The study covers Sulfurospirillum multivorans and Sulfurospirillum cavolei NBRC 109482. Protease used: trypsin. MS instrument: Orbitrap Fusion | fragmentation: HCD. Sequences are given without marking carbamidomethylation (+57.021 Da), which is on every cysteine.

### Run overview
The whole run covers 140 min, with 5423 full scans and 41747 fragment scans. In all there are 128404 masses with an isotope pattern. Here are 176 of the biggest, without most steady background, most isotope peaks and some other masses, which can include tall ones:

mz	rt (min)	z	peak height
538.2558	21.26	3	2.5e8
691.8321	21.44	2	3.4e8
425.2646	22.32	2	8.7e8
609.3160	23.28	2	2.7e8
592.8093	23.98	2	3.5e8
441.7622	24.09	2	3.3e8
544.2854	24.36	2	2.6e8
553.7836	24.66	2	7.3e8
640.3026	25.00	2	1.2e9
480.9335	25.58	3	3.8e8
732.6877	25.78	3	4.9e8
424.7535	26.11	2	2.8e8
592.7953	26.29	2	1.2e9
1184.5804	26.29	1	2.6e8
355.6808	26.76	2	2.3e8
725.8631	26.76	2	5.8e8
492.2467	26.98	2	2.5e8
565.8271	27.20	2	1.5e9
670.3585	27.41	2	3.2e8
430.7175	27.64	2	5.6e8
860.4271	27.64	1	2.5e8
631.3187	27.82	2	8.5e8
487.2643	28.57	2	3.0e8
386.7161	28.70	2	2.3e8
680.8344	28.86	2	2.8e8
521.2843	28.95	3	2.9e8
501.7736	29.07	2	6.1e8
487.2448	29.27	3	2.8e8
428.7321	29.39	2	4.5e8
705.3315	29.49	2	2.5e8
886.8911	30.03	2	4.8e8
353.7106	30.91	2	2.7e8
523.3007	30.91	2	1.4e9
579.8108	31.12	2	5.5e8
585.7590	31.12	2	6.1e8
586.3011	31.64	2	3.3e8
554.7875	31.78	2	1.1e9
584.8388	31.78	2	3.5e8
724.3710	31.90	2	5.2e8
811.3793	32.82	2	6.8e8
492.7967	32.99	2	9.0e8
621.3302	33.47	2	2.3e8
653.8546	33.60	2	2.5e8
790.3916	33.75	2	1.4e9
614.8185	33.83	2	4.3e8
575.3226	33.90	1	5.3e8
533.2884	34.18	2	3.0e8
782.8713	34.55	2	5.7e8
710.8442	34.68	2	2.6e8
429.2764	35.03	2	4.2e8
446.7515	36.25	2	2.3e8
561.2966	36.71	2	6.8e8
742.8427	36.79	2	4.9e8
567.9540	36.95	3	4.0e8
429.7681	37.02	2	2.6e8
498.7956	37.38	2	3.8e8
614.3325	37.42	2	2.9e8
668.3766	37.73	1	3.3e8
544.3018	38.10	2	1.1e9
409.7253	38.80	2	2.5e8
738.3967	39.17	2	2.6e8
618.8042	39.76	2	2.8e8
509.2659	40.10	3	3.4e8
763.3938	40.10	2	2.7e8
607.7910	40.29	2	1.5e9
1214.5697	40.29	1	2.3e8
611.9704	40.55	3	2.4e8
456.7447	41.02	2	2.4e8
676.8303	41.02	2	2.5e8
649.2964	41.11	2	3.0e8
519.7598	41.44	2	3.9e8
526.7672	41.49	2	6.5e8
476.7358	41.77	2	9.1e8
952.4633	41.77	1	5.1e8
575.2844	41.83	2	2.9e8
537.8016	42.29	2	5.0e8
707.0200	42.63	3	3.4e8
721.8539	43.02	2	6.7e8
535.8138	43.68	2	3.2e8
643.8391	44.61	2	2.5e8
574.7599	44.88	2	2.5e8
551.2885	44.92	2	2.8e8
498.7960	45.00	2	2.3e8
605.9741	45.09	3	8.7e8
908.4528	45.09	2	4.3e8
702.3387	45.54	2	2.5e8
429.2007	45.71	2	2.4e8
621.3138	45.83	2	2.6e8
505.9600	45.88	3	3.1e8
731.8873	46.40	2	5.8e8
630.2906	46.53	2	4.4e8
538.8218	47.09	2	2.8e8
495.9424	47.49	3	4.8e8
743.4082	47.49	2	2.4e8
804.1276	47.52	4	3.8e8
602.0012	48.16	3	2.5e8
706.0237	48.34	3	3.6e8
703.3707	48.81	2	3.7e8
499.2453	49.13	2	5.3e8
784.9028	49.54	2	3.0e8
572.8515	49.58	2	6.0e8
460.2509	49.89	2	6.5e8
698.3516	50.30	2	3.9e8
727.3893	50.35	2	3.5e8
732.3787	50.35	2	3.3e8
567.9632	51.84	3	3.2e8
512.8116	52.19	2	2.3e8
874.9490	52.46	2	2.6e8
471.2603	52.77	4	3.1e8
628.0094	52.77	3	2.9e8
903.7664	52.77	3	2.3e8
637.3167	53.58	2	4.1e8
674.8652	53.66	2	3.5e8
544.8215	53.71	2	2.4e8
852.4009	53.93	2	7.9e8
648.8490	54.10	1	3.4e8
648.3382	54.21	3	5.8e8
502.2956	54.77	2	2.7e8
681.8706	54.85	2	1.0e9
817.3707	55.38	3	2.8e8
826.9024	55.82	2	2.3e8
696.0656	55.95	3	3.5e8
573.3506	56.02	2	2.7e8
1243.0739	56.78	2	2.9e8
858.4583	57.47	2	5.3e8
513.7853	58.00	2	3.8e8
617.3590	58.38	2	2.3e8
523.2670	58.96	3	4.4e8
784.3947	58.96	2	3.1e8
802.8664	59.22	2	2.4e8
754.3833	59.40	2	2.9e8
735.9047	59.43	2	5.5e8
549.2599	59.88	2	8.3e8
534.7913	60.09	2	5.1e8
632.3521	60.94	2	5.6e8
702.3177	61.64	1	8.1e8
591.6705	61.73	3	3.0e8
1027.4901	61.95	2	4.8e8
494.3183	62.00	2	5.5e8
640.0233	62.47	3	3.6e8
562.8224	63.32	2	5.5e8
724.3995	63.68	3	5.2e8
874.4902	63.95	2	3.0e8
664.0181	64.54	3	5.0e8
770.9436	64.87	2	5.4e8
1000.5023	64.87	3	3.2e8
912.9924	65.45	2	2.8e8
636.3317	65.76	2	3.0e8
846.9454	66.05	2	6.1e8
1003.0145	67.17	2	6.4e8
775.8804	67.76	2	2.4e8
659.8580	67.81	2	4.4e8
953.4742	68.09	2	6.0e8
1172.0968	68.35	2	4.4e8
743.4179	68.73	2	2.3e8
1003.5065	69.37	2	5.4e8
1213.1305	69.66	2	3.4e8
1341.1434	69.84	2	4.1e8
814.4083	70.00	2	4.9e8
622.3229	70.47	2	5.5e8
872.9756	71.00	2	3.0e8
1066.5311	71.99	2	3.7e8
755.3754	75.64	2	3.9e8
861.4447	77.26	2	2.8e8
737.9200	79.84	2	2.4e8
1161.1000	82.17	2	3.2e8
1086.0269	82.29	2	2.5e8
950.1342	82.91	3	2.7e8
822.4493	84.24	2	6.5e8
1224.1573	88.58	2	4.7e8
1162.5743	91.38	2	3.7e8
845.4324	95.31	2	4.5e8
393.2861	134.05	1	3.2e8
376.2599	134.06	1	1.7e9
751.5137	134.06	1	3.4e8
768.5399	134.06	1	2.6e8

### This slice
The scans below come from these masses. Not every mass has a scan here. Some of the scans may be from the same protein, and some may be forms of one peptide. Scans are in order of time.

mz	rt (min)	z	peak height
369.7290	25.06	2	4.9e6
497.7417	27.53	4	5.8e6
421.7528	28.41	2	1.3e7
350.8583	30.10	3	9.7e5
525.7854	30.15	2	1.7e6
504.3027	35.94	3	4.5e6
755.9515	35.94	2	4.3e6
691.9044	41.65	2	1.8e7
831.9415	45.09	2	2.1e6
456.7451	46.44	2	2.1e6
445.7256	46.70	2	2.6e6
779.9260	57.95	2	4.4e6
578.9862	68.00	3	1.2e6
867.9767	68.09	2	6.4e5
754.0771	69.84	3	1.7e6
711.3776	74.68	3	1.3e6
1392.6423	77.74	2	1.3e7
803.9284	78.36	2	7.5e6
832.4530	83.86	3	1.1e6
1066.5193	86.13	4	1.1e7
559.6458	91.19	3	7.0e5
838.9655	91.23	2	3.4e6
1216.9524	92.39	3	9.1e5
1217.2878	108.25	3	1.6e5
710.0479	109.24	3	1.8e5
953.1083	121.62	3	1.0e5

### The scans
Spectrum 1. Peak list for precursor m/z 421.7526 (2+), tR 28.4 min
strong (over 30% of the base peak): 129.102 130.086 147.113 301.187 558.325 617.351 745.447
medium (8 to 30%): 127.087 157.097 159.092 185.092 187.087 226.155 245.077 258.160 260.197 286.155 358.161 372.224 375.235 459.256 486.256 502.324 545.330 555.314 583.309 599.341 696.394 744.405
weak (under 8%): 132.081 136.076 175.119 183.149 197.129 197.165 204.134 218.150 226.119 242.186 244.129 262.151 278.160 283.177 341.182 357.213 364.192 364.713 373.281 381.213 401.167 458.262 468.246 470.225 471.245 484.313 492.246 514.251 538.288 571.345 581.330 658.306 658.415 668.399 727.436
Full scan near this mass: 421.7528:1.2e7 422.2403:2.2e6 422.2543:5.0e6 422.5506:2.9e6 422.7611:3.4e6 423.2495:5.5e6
Peak labels:
129.102 → y1-H2O
147.113 → y1
745.447 → y7
130.086 → y1-NH3
545.330 → y5
583.309 → b6
260.197 → y2
555.314 → a6
157.097 → a2
696.394 → b7
185.092 → b2
668.399 → a7
658.415 → y6
364.713 → y7-NH3^2+
242.186 → y2-H2O
727.436 → y7-H2O
Peptide call: PSLPSTLK
Estimated confidence: 45%
Other contenders: SPLPSTLK, 25%
The order of two neighbouring residues is in doubt.
Looks chimeric with: VWVSAPGK/2 at m/z 422.24, with y2 204.134, b2 286.155, y3 301.187, y4 372.224, y5 459.256, y6 558.325, y7 744.405

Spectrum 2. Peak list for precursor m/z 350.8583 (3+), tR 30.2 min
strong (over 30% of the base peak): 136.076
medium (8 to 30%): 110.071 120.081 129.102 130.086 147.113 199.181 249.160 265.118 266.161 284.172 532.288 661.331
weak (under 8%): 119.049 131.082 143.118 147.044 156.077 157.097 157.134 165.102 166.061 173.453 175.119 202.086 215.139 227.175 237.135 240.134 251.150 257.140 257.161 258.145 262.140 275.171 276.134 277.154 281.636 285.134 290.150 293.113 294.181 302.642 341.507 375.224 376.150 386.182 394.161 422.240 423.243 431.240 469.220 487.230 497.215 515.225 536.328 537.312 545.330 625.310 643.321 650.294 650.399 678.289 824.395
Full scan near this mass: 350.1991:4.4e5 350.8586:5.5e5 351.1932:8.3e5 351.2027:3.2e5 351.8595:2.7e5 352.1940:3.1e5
Peak labels:
136.076 → immonium Y
129.102 → y1-H2O
110.071 → immonium H
284.172 → y2
249.160 → int. IY-CO
120.081 → immonium F
147.113 → y1
199.181 → a2
266.161 → y2-H2O
265.118 → int. YE-CO
130.086 → y1-NH3
661.331 → y5
532.288 → y4
824.395 → y6
285.134 → int. FH
386.182 → int. TFH
643.321 → y5-H2O
293.113 → int. YE
515.225 → int. ETFH
431.240 → y3
227.175 → b2
257.140 → int. FH-CO
277.154 → int. IY
394.161 → int. YET
376.150 → int. YET-H2O
Peptide call: IIYETFHK
Estimated confidence: 95%
Protein: Transcriptional regulator (SMUL_3277, A0AA86DZK7)

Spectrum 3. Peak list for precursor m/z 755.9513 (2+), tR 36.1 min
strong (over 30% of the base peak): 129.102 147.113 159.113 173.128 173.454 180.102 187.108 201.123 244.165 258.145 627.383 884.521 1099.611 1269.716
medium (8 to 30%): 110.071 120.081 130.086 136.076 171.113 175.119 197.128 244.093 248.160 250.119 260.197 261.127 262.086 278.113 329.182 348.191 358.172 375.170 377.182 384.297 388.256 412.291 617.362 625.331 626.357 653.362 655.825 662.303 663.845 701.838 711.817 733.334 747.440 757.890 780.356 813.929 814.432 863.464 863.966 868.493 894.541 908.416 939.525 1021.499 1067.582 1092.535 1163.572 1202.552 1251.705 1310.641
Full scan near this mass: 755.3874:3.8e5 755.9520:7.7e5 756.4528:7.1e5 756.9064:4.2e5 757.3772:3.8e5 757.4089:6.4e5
Peak labels:
129.102 → y1-H2O
884.521 → y8
147.113 → y1
1099.611 → y10
627.383 → b6
258.145 → int. GIS
1269.716 → y12
617.362 → y5
894.541 → b9
130.086 → y1-NH3
747.440 → precursor-NH3^2+
260.197 → y2
412.291 → b4
384.297 → a4
1251.705 → b12
358.172 → int. TQQ
329.182 → int. ISQ
626.357 → b12^2+
388.256 → y3
625.331 → int. PAVTQQ
Peptide call: KLGISQPAVTQQIK
Estimated confidence: 99%
Protein: Transcriptional regulator (SMUL_3277, A0AA86DZK7)

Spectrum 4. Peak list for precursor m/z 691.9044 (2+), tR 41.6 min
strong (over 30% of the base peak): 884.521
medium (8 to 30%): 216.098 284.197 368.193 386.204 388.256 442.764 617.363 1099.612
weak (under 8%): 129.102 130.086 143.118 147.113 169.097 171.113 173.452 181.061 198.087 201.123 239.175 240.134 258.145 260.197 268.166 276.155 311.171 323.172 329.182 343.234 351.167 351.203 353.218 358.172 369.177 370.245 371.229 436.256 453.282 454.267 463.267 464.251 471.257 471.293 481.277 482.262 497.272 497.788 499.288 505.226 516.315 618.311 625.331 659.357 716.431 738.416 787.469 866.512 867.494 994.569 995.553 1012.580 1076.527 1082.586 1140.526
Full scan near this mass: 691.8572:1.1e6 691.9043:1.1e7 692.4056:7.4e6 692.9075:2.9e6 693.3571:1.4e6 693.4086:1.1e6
Relative to scan 3, this peptide measures about 128.09 Da lighter. The peaks in common include that scan's y1, y2, y3, y5, y8 and y10. Moved by the same mass: scan 3's b4 to 284.197 (b3 here), b6 to 499.288 (b5 here).
Peak labels:
884.521 → y8
617.363 → y5
1099.612 → y10
442.764 → y8^2+
216.098 → int. SQ
284.197 → b3
388.256 → y3
386.204 → int. GISQ
371.229 → b4
625.331 → int. PAVTQQ
129.102 → y1-H2O
499.288 → b5
171.113 → b2
995.553 → b10
716.431 → y6
787.469 → y7
353.218 → b4-H2O
258.145 → int. GIS
497.788 → y9-H2O^2+
147.113 → y1
481.277 → b5-H2O
201.123 → int. IS
471.293 → a5
311.171 → int. ISQ-H2O
1012.580 → y9
516.315 → y4
143.118 → a2
329.182 → int. ISQ
482.262 → b5-NH3
370.245 → y3-H2O
358.172 → int. TQQ
497.272 → int. PAVTQ
240.134 → int. GIS-H2O
268.166 → int. PAV
198.087 → int. SQ-H2O
867.494 → b9
1082.586 → y10-NH3
130.086 → y1-NH3
471.257 → int. TQQI
169.097 → int. PA
260.197 → y2
866.512 → y8-H2O
994.569 → y9-H2O
343.234 → a4
Peptide call: LGISQPAVTQQIK
Estimated confidence: 99%
Protein: Transcriptional regulator (SMUL_3277, A0AA86DZK7)

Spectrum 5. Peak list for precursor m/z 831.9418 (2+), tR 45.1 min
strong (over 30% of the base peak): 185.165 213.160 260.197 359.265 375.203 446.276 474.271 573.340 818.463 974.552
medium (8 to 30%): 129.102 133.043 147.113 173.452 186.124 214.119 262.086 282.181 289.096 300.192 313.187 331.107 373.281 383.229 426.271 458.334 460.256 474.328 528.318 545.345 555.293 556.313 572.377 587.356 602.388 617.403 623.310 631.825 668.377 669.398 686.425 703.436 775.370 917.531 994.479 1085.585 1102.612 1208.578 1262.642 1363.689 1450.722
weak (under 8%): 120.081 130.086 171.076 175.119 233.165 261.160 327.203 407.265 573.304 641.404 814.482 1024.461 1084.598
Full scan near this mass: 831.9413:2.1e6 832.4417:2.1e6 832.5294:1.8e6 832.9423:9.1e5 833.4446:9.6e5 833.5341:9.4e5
Peak labels:
974.552 → y9
185.165 → a2
818.463 → y7
213.160 → b2
260.197 → y2
1450.722 → y13
1085.585 → y10-NH3
1102.612 → y10
1262.642 → y11
147.113 → y1
703.436 → y6
917.531 → y8
129.102 → y1-H2O
289.096 → int. CQ
133.043 → immonium C(cam)
474.328 → y4
300.192 → b3
1363.689 → y12
383.229 → b4-H2O
262.086 → int. TC
373.281 → y3
631.825 → y11^2+
602.388 → y5
282.181 → b3-H2O
623.310 → y11-NH3^2+
130.086 → y1-NH3
1084.598 → y10-H2O
Peptide call: VLSTCQGVDTQTLIK
Estimated confidence: 99%
Protein: Holliday junction branch migration complex subunit RuvA (ruvA, A0AA86AMY7)

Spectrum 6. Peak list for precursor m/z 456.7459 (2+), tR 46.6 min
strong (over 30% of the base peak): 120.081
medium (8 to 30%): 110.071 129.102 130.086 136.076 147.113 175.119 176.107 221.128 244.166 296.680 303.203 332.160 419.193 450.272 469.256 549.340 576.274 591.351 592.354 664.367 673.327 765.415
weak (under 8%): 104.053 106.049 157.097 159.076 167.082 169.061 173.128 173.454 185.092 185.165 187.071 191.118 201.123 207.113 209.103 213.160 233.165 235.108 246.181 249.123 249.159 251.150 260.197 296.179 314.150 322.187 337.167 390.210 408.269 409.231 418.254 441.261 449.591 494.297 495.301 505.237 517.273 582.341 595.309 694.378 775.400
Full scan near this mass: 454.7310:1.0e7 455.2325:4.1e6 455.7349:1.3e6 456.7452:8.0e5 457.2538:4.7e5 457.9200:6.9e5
Peak labels:
120.081 → immonium F
664.367 → y6
129.102 → y1-H2O
765.415 → y7
147.113 → y1
221.128 → a2
450.272 → y4
130.086 → y1-NH3
303.203 → y3
549.340 → y5
419.193 → int. DVFG
249.123 → b2
246.181 → y2
Peptide call: FTDVFGVK
Estimated confidence: 99%
Protein: ACT domain-containing protein (SMUL_1374, A0AA86AKU7)

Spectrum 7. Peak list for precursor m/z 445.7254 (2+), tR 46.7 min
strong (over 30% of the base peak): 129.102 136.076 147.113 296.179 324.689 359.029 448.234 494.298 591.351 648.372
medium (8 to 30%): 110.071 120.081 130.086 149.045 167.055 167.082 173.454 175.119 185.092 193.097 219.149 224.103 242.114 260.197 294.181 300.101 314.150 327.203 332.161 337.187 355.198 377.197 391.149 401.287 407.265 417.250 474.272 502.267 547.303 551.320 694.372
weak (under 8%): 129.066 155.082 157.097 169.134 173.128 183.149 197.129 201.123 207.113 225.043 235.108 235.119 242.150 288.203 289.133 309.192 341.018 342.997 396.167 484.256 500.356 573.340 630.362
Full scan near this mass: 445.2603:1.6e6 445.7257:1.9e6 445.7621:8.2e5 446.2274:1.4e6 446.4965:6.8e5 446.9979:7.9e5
Peak labels: no assignments
Peptide call: no reliable match
Part of the spectrum fits: AGLPGSIFK/2 at m/z 445.26, with b2 129.066, y1 147.113, b3 242.150, y2 294.181, y3 407.265, y4 494.298, y5 551.320, y6 648.372

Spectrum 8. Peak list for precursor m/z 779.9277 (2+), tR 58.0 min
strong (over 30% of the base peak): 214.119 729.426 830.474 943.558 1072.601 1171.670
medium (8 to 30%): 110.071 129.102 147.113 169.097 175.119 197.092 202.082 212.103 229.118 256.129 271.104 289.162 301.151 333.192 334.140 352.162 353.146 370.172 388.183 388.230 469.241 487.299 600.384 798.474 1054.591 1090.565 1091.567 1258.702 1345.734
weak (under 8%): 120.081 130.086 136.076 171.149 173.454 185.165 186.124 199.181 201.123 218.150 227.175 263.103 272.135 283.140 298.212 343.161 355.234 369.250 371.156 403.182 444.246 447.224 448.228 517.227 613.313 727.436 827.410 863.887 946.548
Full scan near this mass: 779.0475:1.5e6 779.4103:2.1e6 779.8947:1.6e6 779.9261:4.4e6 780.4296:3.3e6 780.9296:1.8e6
Peak labels:
1072.601 → y9
830.474 → y7
943.558 → y8
214.119 → b2
1171.670 → y10
729.426 → y6
1345.734 → y12
388.230 → y3
370.172 → b4-H2O
600.384 → y5
487.299 → y4
1258.702 → y11
301.151 → b3
289.162 → y2
175.119 → y1
202.082 → int. NS
197.092 → b2-NH3
1054.591 → y9-H2O
388.183 → b4
229.118 → int. VE
469.241 → b5-H2O
283.140 → b3-H2O
186.124 → a2
371.156 → b4-NH3
201.123 → int. VE-CO
403.182 → int. SSVE
272.135 → y2-NH3
Peptide call: VNSSVELTELVVNR
Estimated confidence: 99%
Protein: Transcriptional regulator (SMUL_3277, A0AA86DZK7)

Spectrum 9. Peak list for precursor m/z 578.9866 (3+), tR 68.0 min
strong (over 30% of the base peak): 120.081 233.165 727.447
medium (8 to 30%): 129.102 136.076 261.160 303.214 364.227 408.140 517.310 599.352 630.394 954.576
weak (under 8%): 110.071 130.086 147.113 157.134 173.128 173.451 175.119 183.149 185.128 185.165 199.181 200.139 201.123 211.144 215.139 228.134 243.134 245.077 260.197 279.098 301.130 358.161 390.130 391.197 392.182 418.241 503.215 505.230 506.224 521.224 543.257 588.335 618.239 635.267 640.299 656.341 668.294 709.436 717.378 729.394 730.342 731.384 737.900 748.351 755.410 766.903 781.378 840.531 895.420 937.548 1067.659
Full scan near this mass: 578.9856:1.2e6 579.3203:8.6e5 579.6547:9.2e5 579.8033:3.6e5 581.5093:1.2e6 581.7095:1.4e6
Peak labels:
727.447 → y6
120.081 → immonium F
233.165 → a2
364.227 → y6^2+
129.102 → y1-H2O
136.076 → immonium Y
517.310 → y4
954.576 → y8
630.394 → y5
261.160 → b2
408.140 → int. EDY
303.214 → y2
183.149 → int. IP-CO
737.900 → y12^2+
228.134 → int. LN
840.531 → y7
668.294 → b5
391.197 → int. YLN
245.077 → int. ED
147.113 → y1
279.098 → int. DY
211.144 → int. IP
200.139 → int. LN-CO
895.420 → b7
243.134 → int. LE
1067.659 → y9
521.224 → int. LEDY
781.378 → b6
215.139 → int. LE-CO
418.241 → y3
392.182 → int. DYL
358.161 → int. LED
505.230 → b4
640.299 → a5
390.130 → int. EDY-H2O
709.436 → y6-H2O
130.086 → y1-NH3
729.394 → y12-NH3^2+
506.224 → int. DYLN
937.548 → y8-NH3
Peptide call: FLEDYLNIPIVDRK
Estimated confidence: 99%
Protein: Transcriptional regulator (SMUL_3277, A0AA86DZK7)

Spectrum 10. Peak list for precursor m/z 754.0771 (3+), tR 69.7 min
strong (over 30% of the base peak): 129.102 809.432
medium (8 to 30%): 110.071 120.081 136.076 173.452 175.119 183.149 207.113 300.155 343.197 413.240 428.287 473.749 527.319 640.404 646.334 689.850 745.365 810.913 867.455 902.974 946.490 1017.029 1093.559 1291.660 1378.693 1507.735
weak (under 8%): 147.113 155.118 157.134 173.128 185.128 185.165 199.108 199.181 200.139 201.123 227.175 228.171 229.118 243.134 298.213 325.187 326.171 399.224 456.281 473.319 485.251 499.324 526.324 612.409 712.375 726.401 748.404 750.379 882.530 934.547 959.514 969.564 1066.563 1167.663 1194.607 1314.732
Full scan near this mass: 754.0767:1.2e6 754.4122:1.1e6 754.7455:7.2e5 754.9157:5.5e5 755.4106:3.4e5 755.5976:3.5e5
Peak labels:
809.432 → y6
810.913 → y13^2+
110.071 → immonium H
689.850 → y11^2+
120.081 → immonium F
946.490 → y7
867.455 → y14^2+
646.334 → y10^2+
1291.660 → y10
902.974 → y15^2+
1017.029 → y17^2+
300.155 → int. DLA
136.076 → immonium Y
640.404 → b6
175.119 → y1
413.240 → int. DLAL
1378.693 → y11
745.365 → y12-H2O^2+
428.287 → a4
1507.735 → y12
343.197 → b3
1093.559 → y8
473.749 → y7^2+
527.319 → b5
748.404 → precursor-NH3^3+
499.324 → a5
959.514 → y16^2+
325.187 → b3-H2O
969.564 → b9
228.171 → b2
485.251 → y3
882.530 → b8
456.281 → b4
1066.563 → y18^2+
185.128 → int. LA
201.123 → int. DL-CO
298.213 → int. LAL
1314.732 → b12
199.181 → int. LI-CO
229.118 → int. DL
227.175 → int. LI
612.409 → a6
399.224 → int. VDLA
1194.607 → y9
1167.663 → b11
712.375 → y5
726.401 → b13^2+
326.171 → b3-NH3
199.108 → int. PT
157.134 → int. LA-CO
243.134 → int. IE
Peptide call: KVDLALIESPTFHPNIFYR
Estimated confidence: 99%
Protein: Transcriptional regulator (SMUL_3277, A0AA86DZK7)

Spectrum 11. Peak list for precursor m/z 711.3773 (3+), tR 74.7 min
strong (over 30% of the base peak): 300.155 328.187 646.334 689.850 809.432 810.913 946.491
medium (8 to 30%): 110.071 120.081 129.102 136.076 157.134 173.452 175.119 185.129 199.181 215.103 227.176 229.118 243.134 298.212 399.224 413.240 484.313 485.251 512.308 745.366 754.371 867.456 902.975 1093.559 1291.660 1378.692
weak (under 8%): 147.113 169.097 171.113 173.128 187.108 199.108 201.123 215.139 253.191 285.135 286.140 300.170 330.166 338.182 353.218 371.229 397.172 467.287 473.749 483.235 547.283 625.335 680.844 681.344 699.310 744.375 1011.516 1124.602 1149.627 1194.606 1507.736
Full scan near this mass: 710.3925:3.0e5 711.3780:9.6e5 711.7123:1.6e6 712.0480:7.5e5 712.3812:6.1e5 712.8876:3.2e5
Compared with scan 10, the neutral mass is about 128.10 Da lighter. The peaks in common include scan 10's y10, y10^2+, y11, y11^2+, y12, y13^2+, y14^2+ and y15^2+. Moved by the same mass: scan 10's b3 to 215.103 (b2 here), b4 to 328.187 (b3 here), b5 to 399.224 (b4 here), b6 to 512.308 (b5 here).
Peak labels:
809.432 → y6
328.187 → b3
810.913 → y13^2+
689.850 → y11^2+
646.334 → y10^2+
946.491 → y7
300.155 → int. DLA
754.371 → y12^2+
399.224 → b4
215.103 → b2
867.456 → y14^2+
413.240 → int. DLAL
1291.660 → y10
745.366 → y12-H2O^2+
185.129 → int. LA
199.181 → int. LI-CO
120.081 → immonium F
512.308 → b5
175.119 → y1
902.975 → y15^2+
110.071 → immonium H
1093.559 → y8
298.212 → int. LAL
1378.692 → y11
229.118 → int. DL
136.076 → immonium Y
227.176 → int. LI
157.134 → int. LA-CO
243.134 → int. IE
484.313 → a5
485.251 → y3
473.749 → y7^2+
201.123 → int. DL-CO
187.108 → a2
1194.606 → y9
1507.736 → y12
286.140 → int. SPT
371.229 → a4
681.344 → y11-H2O^2+ iso1
483.235 → int. PTFH
215.139 → int. IE-CO
330.166 → int. IES
199.108 → int. PT
171.113 → int. PT-CO
547.283 → y8^2+
680.844 → y11-H2O^2+
285.135 → int. FH
338.182 → y2
Peptide call: VDLALIESPTFHPNIFYR
Estimated confidence: 99%
Protein: Transcriptional regulator (SMUL_3277, A0AA86DZK7)

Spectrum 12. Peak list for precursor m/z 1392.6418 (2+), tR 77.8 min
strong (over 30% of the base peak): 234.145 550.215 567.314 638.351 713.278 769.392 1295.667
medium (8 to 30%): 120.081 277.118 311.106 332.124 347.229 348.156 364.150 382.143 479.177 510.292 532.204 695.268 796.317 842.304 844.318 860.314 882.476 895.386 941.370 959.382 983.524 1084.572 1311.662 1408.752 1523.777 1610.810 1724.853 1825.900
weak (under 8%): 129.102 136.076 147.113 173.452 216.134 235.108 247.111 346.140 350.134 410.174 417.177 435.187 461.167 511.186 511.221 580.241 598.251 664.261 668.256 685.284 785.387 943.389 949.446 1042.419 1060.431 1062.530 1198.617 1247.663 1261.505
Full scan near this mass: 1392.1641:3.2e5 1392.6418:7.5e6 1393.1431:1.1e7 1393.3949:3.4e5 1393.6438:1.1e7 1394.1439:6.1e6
Peak labels: no assignments
Peptide call: unidentified

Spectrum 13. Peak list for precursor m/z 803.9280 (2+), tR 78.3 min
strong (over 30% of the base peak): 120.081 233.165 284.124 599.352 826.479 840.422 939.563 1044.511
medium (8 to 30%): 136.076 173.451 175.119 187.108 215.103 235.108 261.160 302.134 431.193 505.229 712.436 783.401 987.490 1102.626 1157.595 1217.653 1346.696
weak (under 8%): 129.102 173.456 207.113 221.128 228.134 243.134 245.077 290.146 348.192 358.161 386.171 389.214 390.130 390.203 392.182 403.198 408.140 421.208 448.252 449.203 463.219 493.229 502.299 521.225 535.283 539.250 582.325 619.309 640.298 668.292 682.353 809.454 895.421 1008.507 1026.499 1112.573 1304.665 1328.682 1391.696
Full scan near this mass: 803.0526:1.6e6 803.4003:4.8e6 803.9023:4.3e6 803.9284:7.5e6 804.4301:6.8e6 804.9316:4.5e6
Relative to scan 9, the neutral mass is about 128.10 Da lighter. Recurring here: scan 9's b2, b4, b5 and b7. Shifted by that mass: that scan's y2 to 175.119 (y1 here), y3 to 290.146 (y2 here), y4 to 389.214 (y3 here), y5 to 502.299 (y4 here), y6 to 599.352 (y5 here).
Peak labels:
599.352 → y5
826.479 → y7
233.165 → a2
120.081 → immonium F
939.563 → y8
261.160 → b2
1217.653 → y10
1346.696 → y11
1102.626 → y9
712.436 → y6
175.119 → y1
136.076 → immonium Y
505.229 → b4
408.140 → int. EDY
640.298 → a5
389.214 → y3
290.146 → y2
358.161 → int. LED
245.077 → int. ED
390.203 → b3
668.292 → b5
582.325 → y5-NH3
243.134 → int. LE
1328.682 → y11-H2O
521.225 → int. LEDY
392.182 → int. DYL
809.454 → y7-NH3
228.134 → int. LN
895.421 → b7
1008.507 → b8
502.299 → y4
390.130 → int. EDY-H2O
Peptide call: FLEDYLNIPIVDR
Estimated confidence: 99%
Protein: Transcriptional regulator (SMUL_3277, A0AA86DZK7)
Looks chimeric with: DVSFIGFGTFSTATR/2 at m/z 803.40, with b2 215.103, b3 302.134, y4 448.252, b4 449.203, y5 535.283, b6 619.309, y6 682.353, y7 783.401, y8 840.422, y9 987.490, y10 1044.511, y11 1157.595, y12 1304.665, y13 1391.696

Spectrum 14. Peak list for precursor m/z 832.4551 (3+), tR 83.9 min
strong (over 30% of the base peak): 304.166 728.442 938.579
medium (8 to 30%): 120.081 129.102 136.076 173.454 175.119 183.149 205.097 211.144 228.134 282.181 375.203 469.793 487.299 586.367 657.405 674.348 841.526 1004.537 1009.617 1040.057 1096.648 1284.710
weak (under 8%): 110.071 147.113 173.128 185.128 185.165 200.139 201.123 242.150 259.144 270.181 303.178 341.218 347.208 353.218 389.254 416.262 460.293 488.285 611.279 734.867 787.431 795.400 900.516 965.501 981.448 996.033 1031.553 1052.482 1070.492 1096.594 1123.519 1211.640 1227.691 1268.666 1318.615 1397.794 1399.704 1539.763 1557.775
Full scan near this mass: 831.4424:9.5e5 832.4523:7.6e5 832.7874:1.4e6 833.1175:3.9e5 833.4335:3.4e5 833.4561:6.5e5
Peak labels:
938.579 → y10
728.442 → y8
304.166 → b3
657.405 → y7
183.149 → int. PI-CO
120.081 → immonium F
469.793 → y10^2+
1096.648 → y12
205.097 → b2
487.299 → y5
586.367 → y6
211.144 → int. PI
1040.057 → y22^2+
1284.710 → y14
1004.537 → y21^2+
841.526 → y9
282.181 → int. API
1009.617 → y11
175.119 → y1
303.178 → y3
1539.763 → b16-H2O
1557.775 → b16
1096.594 → y23^2+
341.218 → int. GVIA
1268.666 → b13
201.123 → int. LS
416.262 → y4
353.218 → int. APIA
110.071 → immonium H
734.867 → b15-H2O^2+
270.181 → int. GVI
1397.794 → y15
1031.553 → b22-H2O^2+
1211.640 → b12
173.128 → int. LS-CO
996.033 → b21-H2O^2+
460.293 → a5
1399.704 → b14
242.150 → int. IAG
185.128 → int. IA
488.285 → b5
1227.691 → y13
Peptide call: FGVIAGLSDHTLGMSAPIAAVALGAR
Estimated confidence: 99%
Protein: Pseudaminic acid synthase (pseI, A0AA86AR23)

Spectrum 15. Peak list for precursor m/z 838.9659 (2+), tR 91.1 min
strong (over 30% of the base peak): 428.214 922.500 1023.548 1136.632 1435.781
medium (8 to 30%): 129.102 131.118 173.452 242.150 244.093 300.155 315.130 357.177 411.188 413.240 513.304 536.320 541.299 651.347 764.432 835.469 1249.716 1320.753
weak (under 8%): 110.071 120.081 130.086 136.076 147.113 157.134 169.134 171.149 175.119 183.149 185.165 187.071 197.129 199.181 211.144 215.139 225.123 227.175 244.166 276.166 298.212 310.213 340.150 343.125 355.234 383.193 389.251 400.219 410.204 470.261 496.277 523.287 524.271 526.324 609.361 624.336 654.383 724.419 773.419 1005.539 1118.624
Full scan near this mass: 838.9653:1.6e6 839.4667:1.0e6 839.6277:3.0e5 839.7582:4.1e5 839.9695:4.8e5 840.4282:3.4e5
Peak labels:
1023.548 → y9
1136.632 → y10
428.214 → b4
1435.781 → y13
922.500 → y8
357.177 → b3
242.150 → b2
1249.716 → y11
300.155 → int. DAL
536.320 → y4
541.299 → b5
835.469 → y7
413.240 → int. DALI
315.130 → int. QDA
764.432 → y6
1320.753 → y12
244.093 → int. QD
513.304 → a5
651.347 → y5
411.188 → b4-NH3
120.081 → immonium F
225.123 → b2-NH3
175.119 → y1
199.181 → int. LI-CO
400.219 → a4
227.175 → int. LI
276.166 → y2
215.139 → int. IT
187.071 → int. DA
654.383 → b6
197.129 → int. IT-H2O
389.251 → y3
523.287 → b5-H2O
298.212 → int. ALI
410.204 → b4-H2O
524.271 → b5-NH3
340.150 → b3-NH3
773.419 → y14-H2O^2+
1005.539 → y9-H2O
1118.624 → y10-H2O
Peptide call: IQDALITSALDFITR
Estimated confidence: 99%
Protein: Transcriptional regulator (SMUL_3277, A0AA86DZK7)

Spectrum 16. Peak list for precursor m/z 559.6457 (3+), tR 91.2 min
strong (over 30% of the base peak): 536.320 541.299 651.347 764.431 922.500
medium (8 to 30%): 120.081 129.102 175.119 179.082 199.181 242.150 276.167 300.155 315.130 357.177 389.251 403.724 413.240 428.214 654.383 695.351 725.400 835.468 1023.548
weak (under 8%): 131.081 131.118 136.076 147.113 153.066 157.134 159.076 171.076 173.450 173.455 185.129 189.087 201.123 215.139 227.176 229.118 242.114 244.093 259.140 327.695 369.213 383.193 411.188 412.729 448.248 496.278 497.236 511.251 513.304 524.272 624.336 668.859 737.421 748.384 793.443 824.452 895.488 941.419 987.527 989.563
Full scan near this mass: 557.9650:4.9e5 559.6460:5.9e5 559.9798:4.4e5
Same neutral mass as scan 15, in a different charge state and at about the same time. Shared peaks include that scan's y2, y3, y4, y5, y6, y7, y8 and y9.
Peak labels:
651.347 → y5
536.320 → y4
764.431 → y6
541.299 → b5
922.500 → y8
835.468 → y7
428.214 → b4
300.155 → int. DAL
1023.548 → y9
389.251 → y3
413.240 → int. DALI
120.081 → immonium F
175.119 → y1
276.167 → y2
242.150 → b2
654.383 → b6
199.181 → int. LI-CO
315.130 → int. QDA
357.177 → b3
513.304 → a5
171.076 → int. TS-H2O
157.134 → int. AL-CO
411.188 → b4-NH3
259.140 → y2-NH3
159.076 → int. SA
227.176 → int. LI
185.129 → int. AL
215.139 → int. IT
229.118 → int. LD
201.123 → int. LD-CO
524.272 → b5-NH3
895.488 → b9-H2O
737.421 → b7-H2O
131.081 → int. SA-CO
824.452 → b8-H2O
244.093 → int. QD
189.087 → int. TS
Peptide call: IQDALITSALDFITR
Estimated confidence: 99%
Protein: Transcriptional regulator (SMUL_3277, A0AA86DZK7)

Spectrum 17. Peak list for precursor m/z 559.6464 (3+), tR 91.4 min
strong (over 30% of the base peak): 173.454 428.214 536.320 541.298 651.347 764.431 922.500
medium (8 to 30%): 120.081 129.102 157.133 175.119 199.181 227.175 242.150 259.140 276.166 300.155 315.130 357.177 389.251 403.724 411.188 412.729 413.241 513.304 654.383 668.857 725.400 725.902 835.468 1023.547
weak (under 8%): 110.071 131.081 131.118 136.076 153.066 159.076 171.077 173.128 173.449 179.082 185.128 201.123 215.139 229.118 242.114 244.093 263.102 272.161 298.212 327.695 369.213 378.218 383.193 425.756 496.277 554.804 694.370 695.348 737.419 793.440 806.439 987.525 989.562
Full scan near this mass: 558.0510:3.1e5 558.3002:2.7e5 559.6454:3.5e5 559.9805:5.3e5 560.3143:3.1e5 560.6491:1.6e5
Same neutral mass as scan 15, in a different charge state and at about the same time. Recurring here: that scan's y2, y3, y4, y5, y6, y7, y8 and y9.
Peak labels:
651.347 → y5
536.320 → y4
764.431 → y6
541.298 → b5
922.500 → y8
428.214 → b4
835.468 → y7
300.155 → int. DAL
1023.547 → y9
120.081 → immonium F
389.251 → y3
175.119 → y1
413.241 → int. DALI
199.181 → int. LI-CO
276.166 → y2
654.383 → b6
315.130 → int. QDA
242.150 → b2
357.177 → b3
411.188 → b4-NH3
157.133 → int. AL-CO
227.175 → int. LI
259.140 → y2-NH3
513.304 → a5
229.118 → int. LD
159.076 → int. SA
131.081 → int. SA-CO
244.093 → int. QD
737.419 → b7-H2O
185.128 → int. AL
272.161 → int. SAL
215.139 → int. IT
201.123 → int. LD-CO
298.212 → int. ALI
263.102 → int. DF
Peptide call: IQDALITSALDFITR
Estimated confidence: 99%
Protein: Transcriptional regulator (SMUL_3277, A0AA86DZK7)

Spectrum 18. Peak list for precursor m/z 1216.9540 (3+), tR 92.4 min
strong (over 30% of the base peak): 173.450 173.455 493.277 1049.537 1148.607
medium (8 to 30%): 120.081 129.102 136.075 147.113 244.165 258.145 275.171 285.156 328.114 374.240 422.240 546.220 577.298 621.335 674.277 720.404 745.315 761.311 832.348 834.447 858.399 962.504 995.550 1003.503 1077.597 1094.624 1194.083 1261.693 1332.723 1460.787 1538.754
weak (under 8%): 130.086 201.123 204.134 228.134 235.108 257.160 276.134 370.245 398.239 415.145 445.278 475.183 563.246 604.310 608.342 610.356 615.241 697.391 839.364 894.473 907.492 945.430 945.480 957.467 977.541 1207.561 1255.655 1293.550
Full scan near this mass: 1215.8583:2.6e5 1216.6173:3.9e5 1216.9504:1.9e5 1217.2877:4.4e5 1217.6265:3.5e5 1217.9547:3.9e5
Peak labels:
1049.537 → y9
1148.607 → y10
493.277 → y4
422.240 → y3
1261.693 → y11
621.335 → y5
674.277 → int. PDDFAQ
834.447 → y7
962.504 → y8
1332.723 → y12
129.102 → y1-H2O
147.113 → y1
120.081 → immonium F
1094.624 → b12
285.156 → b3
275.171 → y2
258.145 → y2-NH3
328.114 → int. PDD
1460.787 → y13
1003.503 → y18^2+
720.404 → y6
1077.597 → b12-NH3
546.220 → int. PDDFA
995.550 → b11
398.239 → b4
977.541 → b11-H2O
604.310 → y5-NH3
370.245 → a4
228.134 → b2
415.145 → int. SPDD
945.480 → y8-NH3
130.086 → y1-NH3
907.492 → b10-NH3
201.123 → int. LS
276.134 → int. FQ
257.160 → a3
475.183 → int. PDDF
Peptide call: LNGIGPSTALAVCSTLSPDDFAQALVSQNVQAFQK via the M+1 peak
Estimated confidence: 99%
Protein: Holliday junction branch migration complex subunit RuvA (ruvA, A0AA86AMY7)

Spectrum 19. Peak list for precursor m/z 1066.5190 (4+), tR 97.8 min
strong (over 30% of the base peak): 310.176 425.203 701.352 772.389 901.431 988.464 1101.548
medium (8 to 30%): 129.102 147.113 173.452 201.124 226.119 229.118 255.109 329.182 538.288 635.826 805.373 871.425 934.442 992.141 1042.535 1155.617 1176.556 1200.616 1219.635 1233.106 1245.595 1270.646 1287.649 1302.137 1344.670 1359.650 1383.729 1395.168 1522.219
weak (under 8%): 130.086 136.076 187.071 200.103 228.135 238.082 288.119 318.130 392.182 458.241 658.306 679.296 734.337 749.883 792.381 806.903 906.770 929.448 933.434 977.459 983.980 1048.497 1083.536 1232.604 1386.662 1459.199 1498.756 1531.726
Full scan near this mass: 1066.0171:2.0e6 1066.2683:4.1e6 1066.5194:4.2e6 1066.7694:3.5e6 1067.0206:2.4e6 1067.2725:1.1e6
Peak labels: no assignments
Peptide call: unidentified

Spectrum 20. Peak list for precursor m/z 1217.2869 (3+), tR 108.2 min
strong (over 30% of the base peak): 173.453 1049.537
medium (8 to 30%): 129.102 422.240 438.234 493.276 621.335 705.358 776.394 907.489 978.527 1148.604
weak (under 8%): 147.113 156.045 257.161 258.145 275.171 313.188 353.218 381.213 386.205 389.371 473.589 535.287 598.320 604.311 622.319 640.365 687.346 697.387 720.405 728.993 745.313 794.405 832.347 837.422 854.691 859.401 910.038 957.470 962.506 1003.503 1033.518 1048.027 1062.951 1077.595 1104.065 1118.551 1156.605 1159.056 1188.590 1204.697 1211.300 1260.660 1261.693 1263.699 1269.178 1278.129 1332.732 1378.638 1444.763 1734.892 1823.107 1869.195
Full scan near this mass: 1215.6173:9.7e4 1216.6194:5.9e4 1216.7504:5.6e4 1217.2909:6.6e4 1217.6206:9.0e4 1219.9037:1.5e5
Peak labels:
1049.537 → y9
1148.604 → y10
978.527 → b11-H2O
493.276 → y4
422.240 → y3
907.489 → b10-H2O
438.234 → b5-H2O
621.335 → y5
129.102 → y1-H2O
1077.595 → b12-H2O
1332.732 → y12
1261.693 → y11
604.311 → y5-NH3
381.213 → b4-H2O
720.405 → y6
622.319 → b7-H2O
962.506 → y8
147.113 → y1
1188.590 → y22-H2O^2+
1003.503 → y18^2+
275.171 → y2
535.287 → b6-H2O
258.145 → a3
794.405 → b9-H2O
313.188 → int. QAL
257.161 → y2-H2O
Peptide call: LN[Deamidated]GIGPSTALAVCSTLSPDDFAQALVSQNVQAFQK via the M+1 peak
Estimated confidence: 90%
Protein: Holliday junction branch migration complex subunit RuvA (ruvA, A0AA86AMY7)

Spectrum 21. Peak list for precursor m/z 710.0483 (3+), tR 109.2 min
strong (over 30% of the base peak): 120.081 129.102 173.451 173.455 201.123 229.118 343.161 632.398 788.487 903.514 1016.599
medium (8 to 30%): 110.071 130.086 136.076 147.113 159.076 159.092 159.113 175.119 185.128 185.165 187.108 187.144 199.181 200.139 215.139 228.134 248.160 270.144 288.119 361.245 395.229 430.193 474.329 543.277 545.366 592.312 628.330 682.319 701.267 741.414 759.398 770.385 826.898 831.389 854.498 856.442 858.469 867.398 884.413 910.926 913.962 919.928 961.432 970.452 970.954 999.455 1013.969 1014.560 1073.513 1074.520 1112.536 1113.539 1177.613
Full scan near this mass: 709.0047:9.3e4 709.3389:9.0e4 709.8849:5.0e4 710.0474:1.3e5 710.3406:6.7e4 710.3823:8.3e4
Peak labels:
903.514 → y9
129.102 → y1-H2O
201.123 → a2
632.398 → y6
1016.599 → y10
788.487 → y8
229.118 → b2
343.161 → b3
147.113 → y1
248.160 → y2
361.245 → y3
130.086 → y1-NH3
999.455 → b9
1112.536 → b10
770.385 → b7
159.092 → immonium W
474.329 → y4
682.319 → b6-NH3
867.398 → b8-H2O
545.366 → y5
Peptide call: DINWGLADNIIDGVSAIITK
Estimated confidence: 99%
Protein: Sugartransferase (SMUL_3187, A0AA86ARG8)

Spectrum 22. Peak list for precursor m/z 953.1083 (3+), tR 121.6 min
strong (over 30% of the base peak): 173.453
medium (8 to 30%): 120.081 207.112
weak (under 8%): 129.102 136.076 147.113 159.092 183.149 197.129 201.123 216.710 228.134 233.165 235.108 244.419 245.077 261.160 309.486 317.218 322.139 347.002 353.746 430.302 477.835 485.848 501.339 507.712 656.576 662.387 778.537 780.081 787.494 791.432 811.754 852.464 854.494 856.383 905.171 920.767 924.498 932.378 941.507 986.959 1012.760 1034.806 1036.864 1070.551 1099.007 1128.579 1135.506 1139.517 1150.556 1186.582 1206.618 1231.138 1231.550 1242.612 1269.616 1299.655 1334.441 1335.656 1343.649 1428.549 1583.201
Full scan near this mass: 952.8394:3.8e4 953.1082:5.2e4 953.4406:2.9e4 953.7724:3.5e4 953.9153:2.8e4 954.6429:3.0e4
Peak labels: no assignments
Peptide call: unassigned

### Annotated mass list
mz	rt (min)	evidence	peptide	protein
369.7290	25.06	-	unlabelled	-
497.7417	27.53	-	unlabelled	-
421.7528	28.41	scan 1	PSLPSTLK (only a guess)	-
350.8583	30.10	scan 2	IIYETFHK	Transcriptional regulator (A0AA86DZK7)
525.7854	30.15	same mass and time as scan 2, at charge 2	IIYETFHK	Transcriptional regulator (A0AA86DZK7)
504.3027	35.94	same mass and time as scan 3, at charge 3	KLGISQPAVTQQIK	Transcriptional regulator (A0AA86DZK7)
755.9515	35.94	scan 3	KLGISQPAVTQQIK	Transcriptional regulator (A0AA86DZK7)
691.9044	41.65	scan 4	LGISQPAVTQQIK	Transcriptional regulator (A0AA86DZK7)
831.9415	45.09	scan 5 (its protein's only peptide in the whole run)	VLSTCQGVDTQTLIK	ruvA (rests on one peptide)
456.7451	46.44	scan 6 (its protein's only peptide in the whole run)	FTDVFGVK	ACT domain-containing protein (A0AA86AKU7) (rests on one peptide)
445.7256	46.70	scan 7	unlabelled	-
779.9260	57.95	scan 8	VNSSVELTELVVNR	Transcriptional regulator (A0AA86DZK7)
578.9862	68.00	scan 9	FLEDYLNIPIVDRK	Transcriptional regulator (A0AA86DZK7)
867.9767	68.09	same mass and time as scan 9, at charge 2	FLEDYLNIPIVDRK	Transcriptional regulator (A0AA86DZK7)
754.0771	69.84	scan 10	KVDLALIESPTFHPNIFYR	Transcriptional regulator (A0AA86DZK7)
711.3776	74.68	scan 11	VDLALIESPTFHPNIFYR	Transcriptional regulator (A0AA86DZK7)
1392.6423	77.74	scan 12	unlabelled	-
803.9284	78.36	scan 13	FLEDYLNIPIVDR	Transcriptional regulator (A0AA86DZK7)
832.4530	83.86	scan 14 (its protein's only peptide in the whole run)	FGVIAGLSDHTLGMSAPIAAVALGAR	pseI (rests on one peptide)
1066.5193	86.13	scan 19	unlabelled	-
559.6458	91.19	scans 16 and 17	IQDALITSALDFITR	Transcriptional regulator (A0AA86DZK7)
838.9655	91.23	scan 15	IQDALITSALDFITR	Transcriptional regulator (A0AA86DZK7)
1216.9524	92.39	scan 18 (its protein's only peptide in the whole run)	LNGIGPSTALAVCSTLSPDDFAQALVSQNVQAFQK via the M+1 peak	ruvA (rests on one peptide)
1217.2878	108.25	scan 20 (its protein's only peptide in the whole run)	LN[Deamidated]GIGPSTALAVCSTLSPDDFAQALVSQNVQAFQK via the M+1 peak	ruvA (rests on one peptide)
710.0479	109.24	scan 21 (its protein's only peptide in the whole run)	DINWGLADNIIDGVSAIITK	Sugartransferase (A0AA86ARG8) (rests on one peptide)
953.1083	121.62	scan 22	unlabelled	-

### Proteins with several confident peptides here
- Scans 2, 3, 4, 8, 9, 10, 11, 13, 15, 16 and 17: 9 peptides of Transcriptional regulator (SMUL_3277, A0AA86DZK7). These scans cover residues 26-53, 126-158, 199-206 and 281-295 of its 303 residues.
- Scans 5, 18 and 20: 2 peptides of Holliday junction branch migration complex subunit RuvA (ruvA, A0AA86AMY7). These scans cover residues 77-111 and 164-178 of its 185 residues.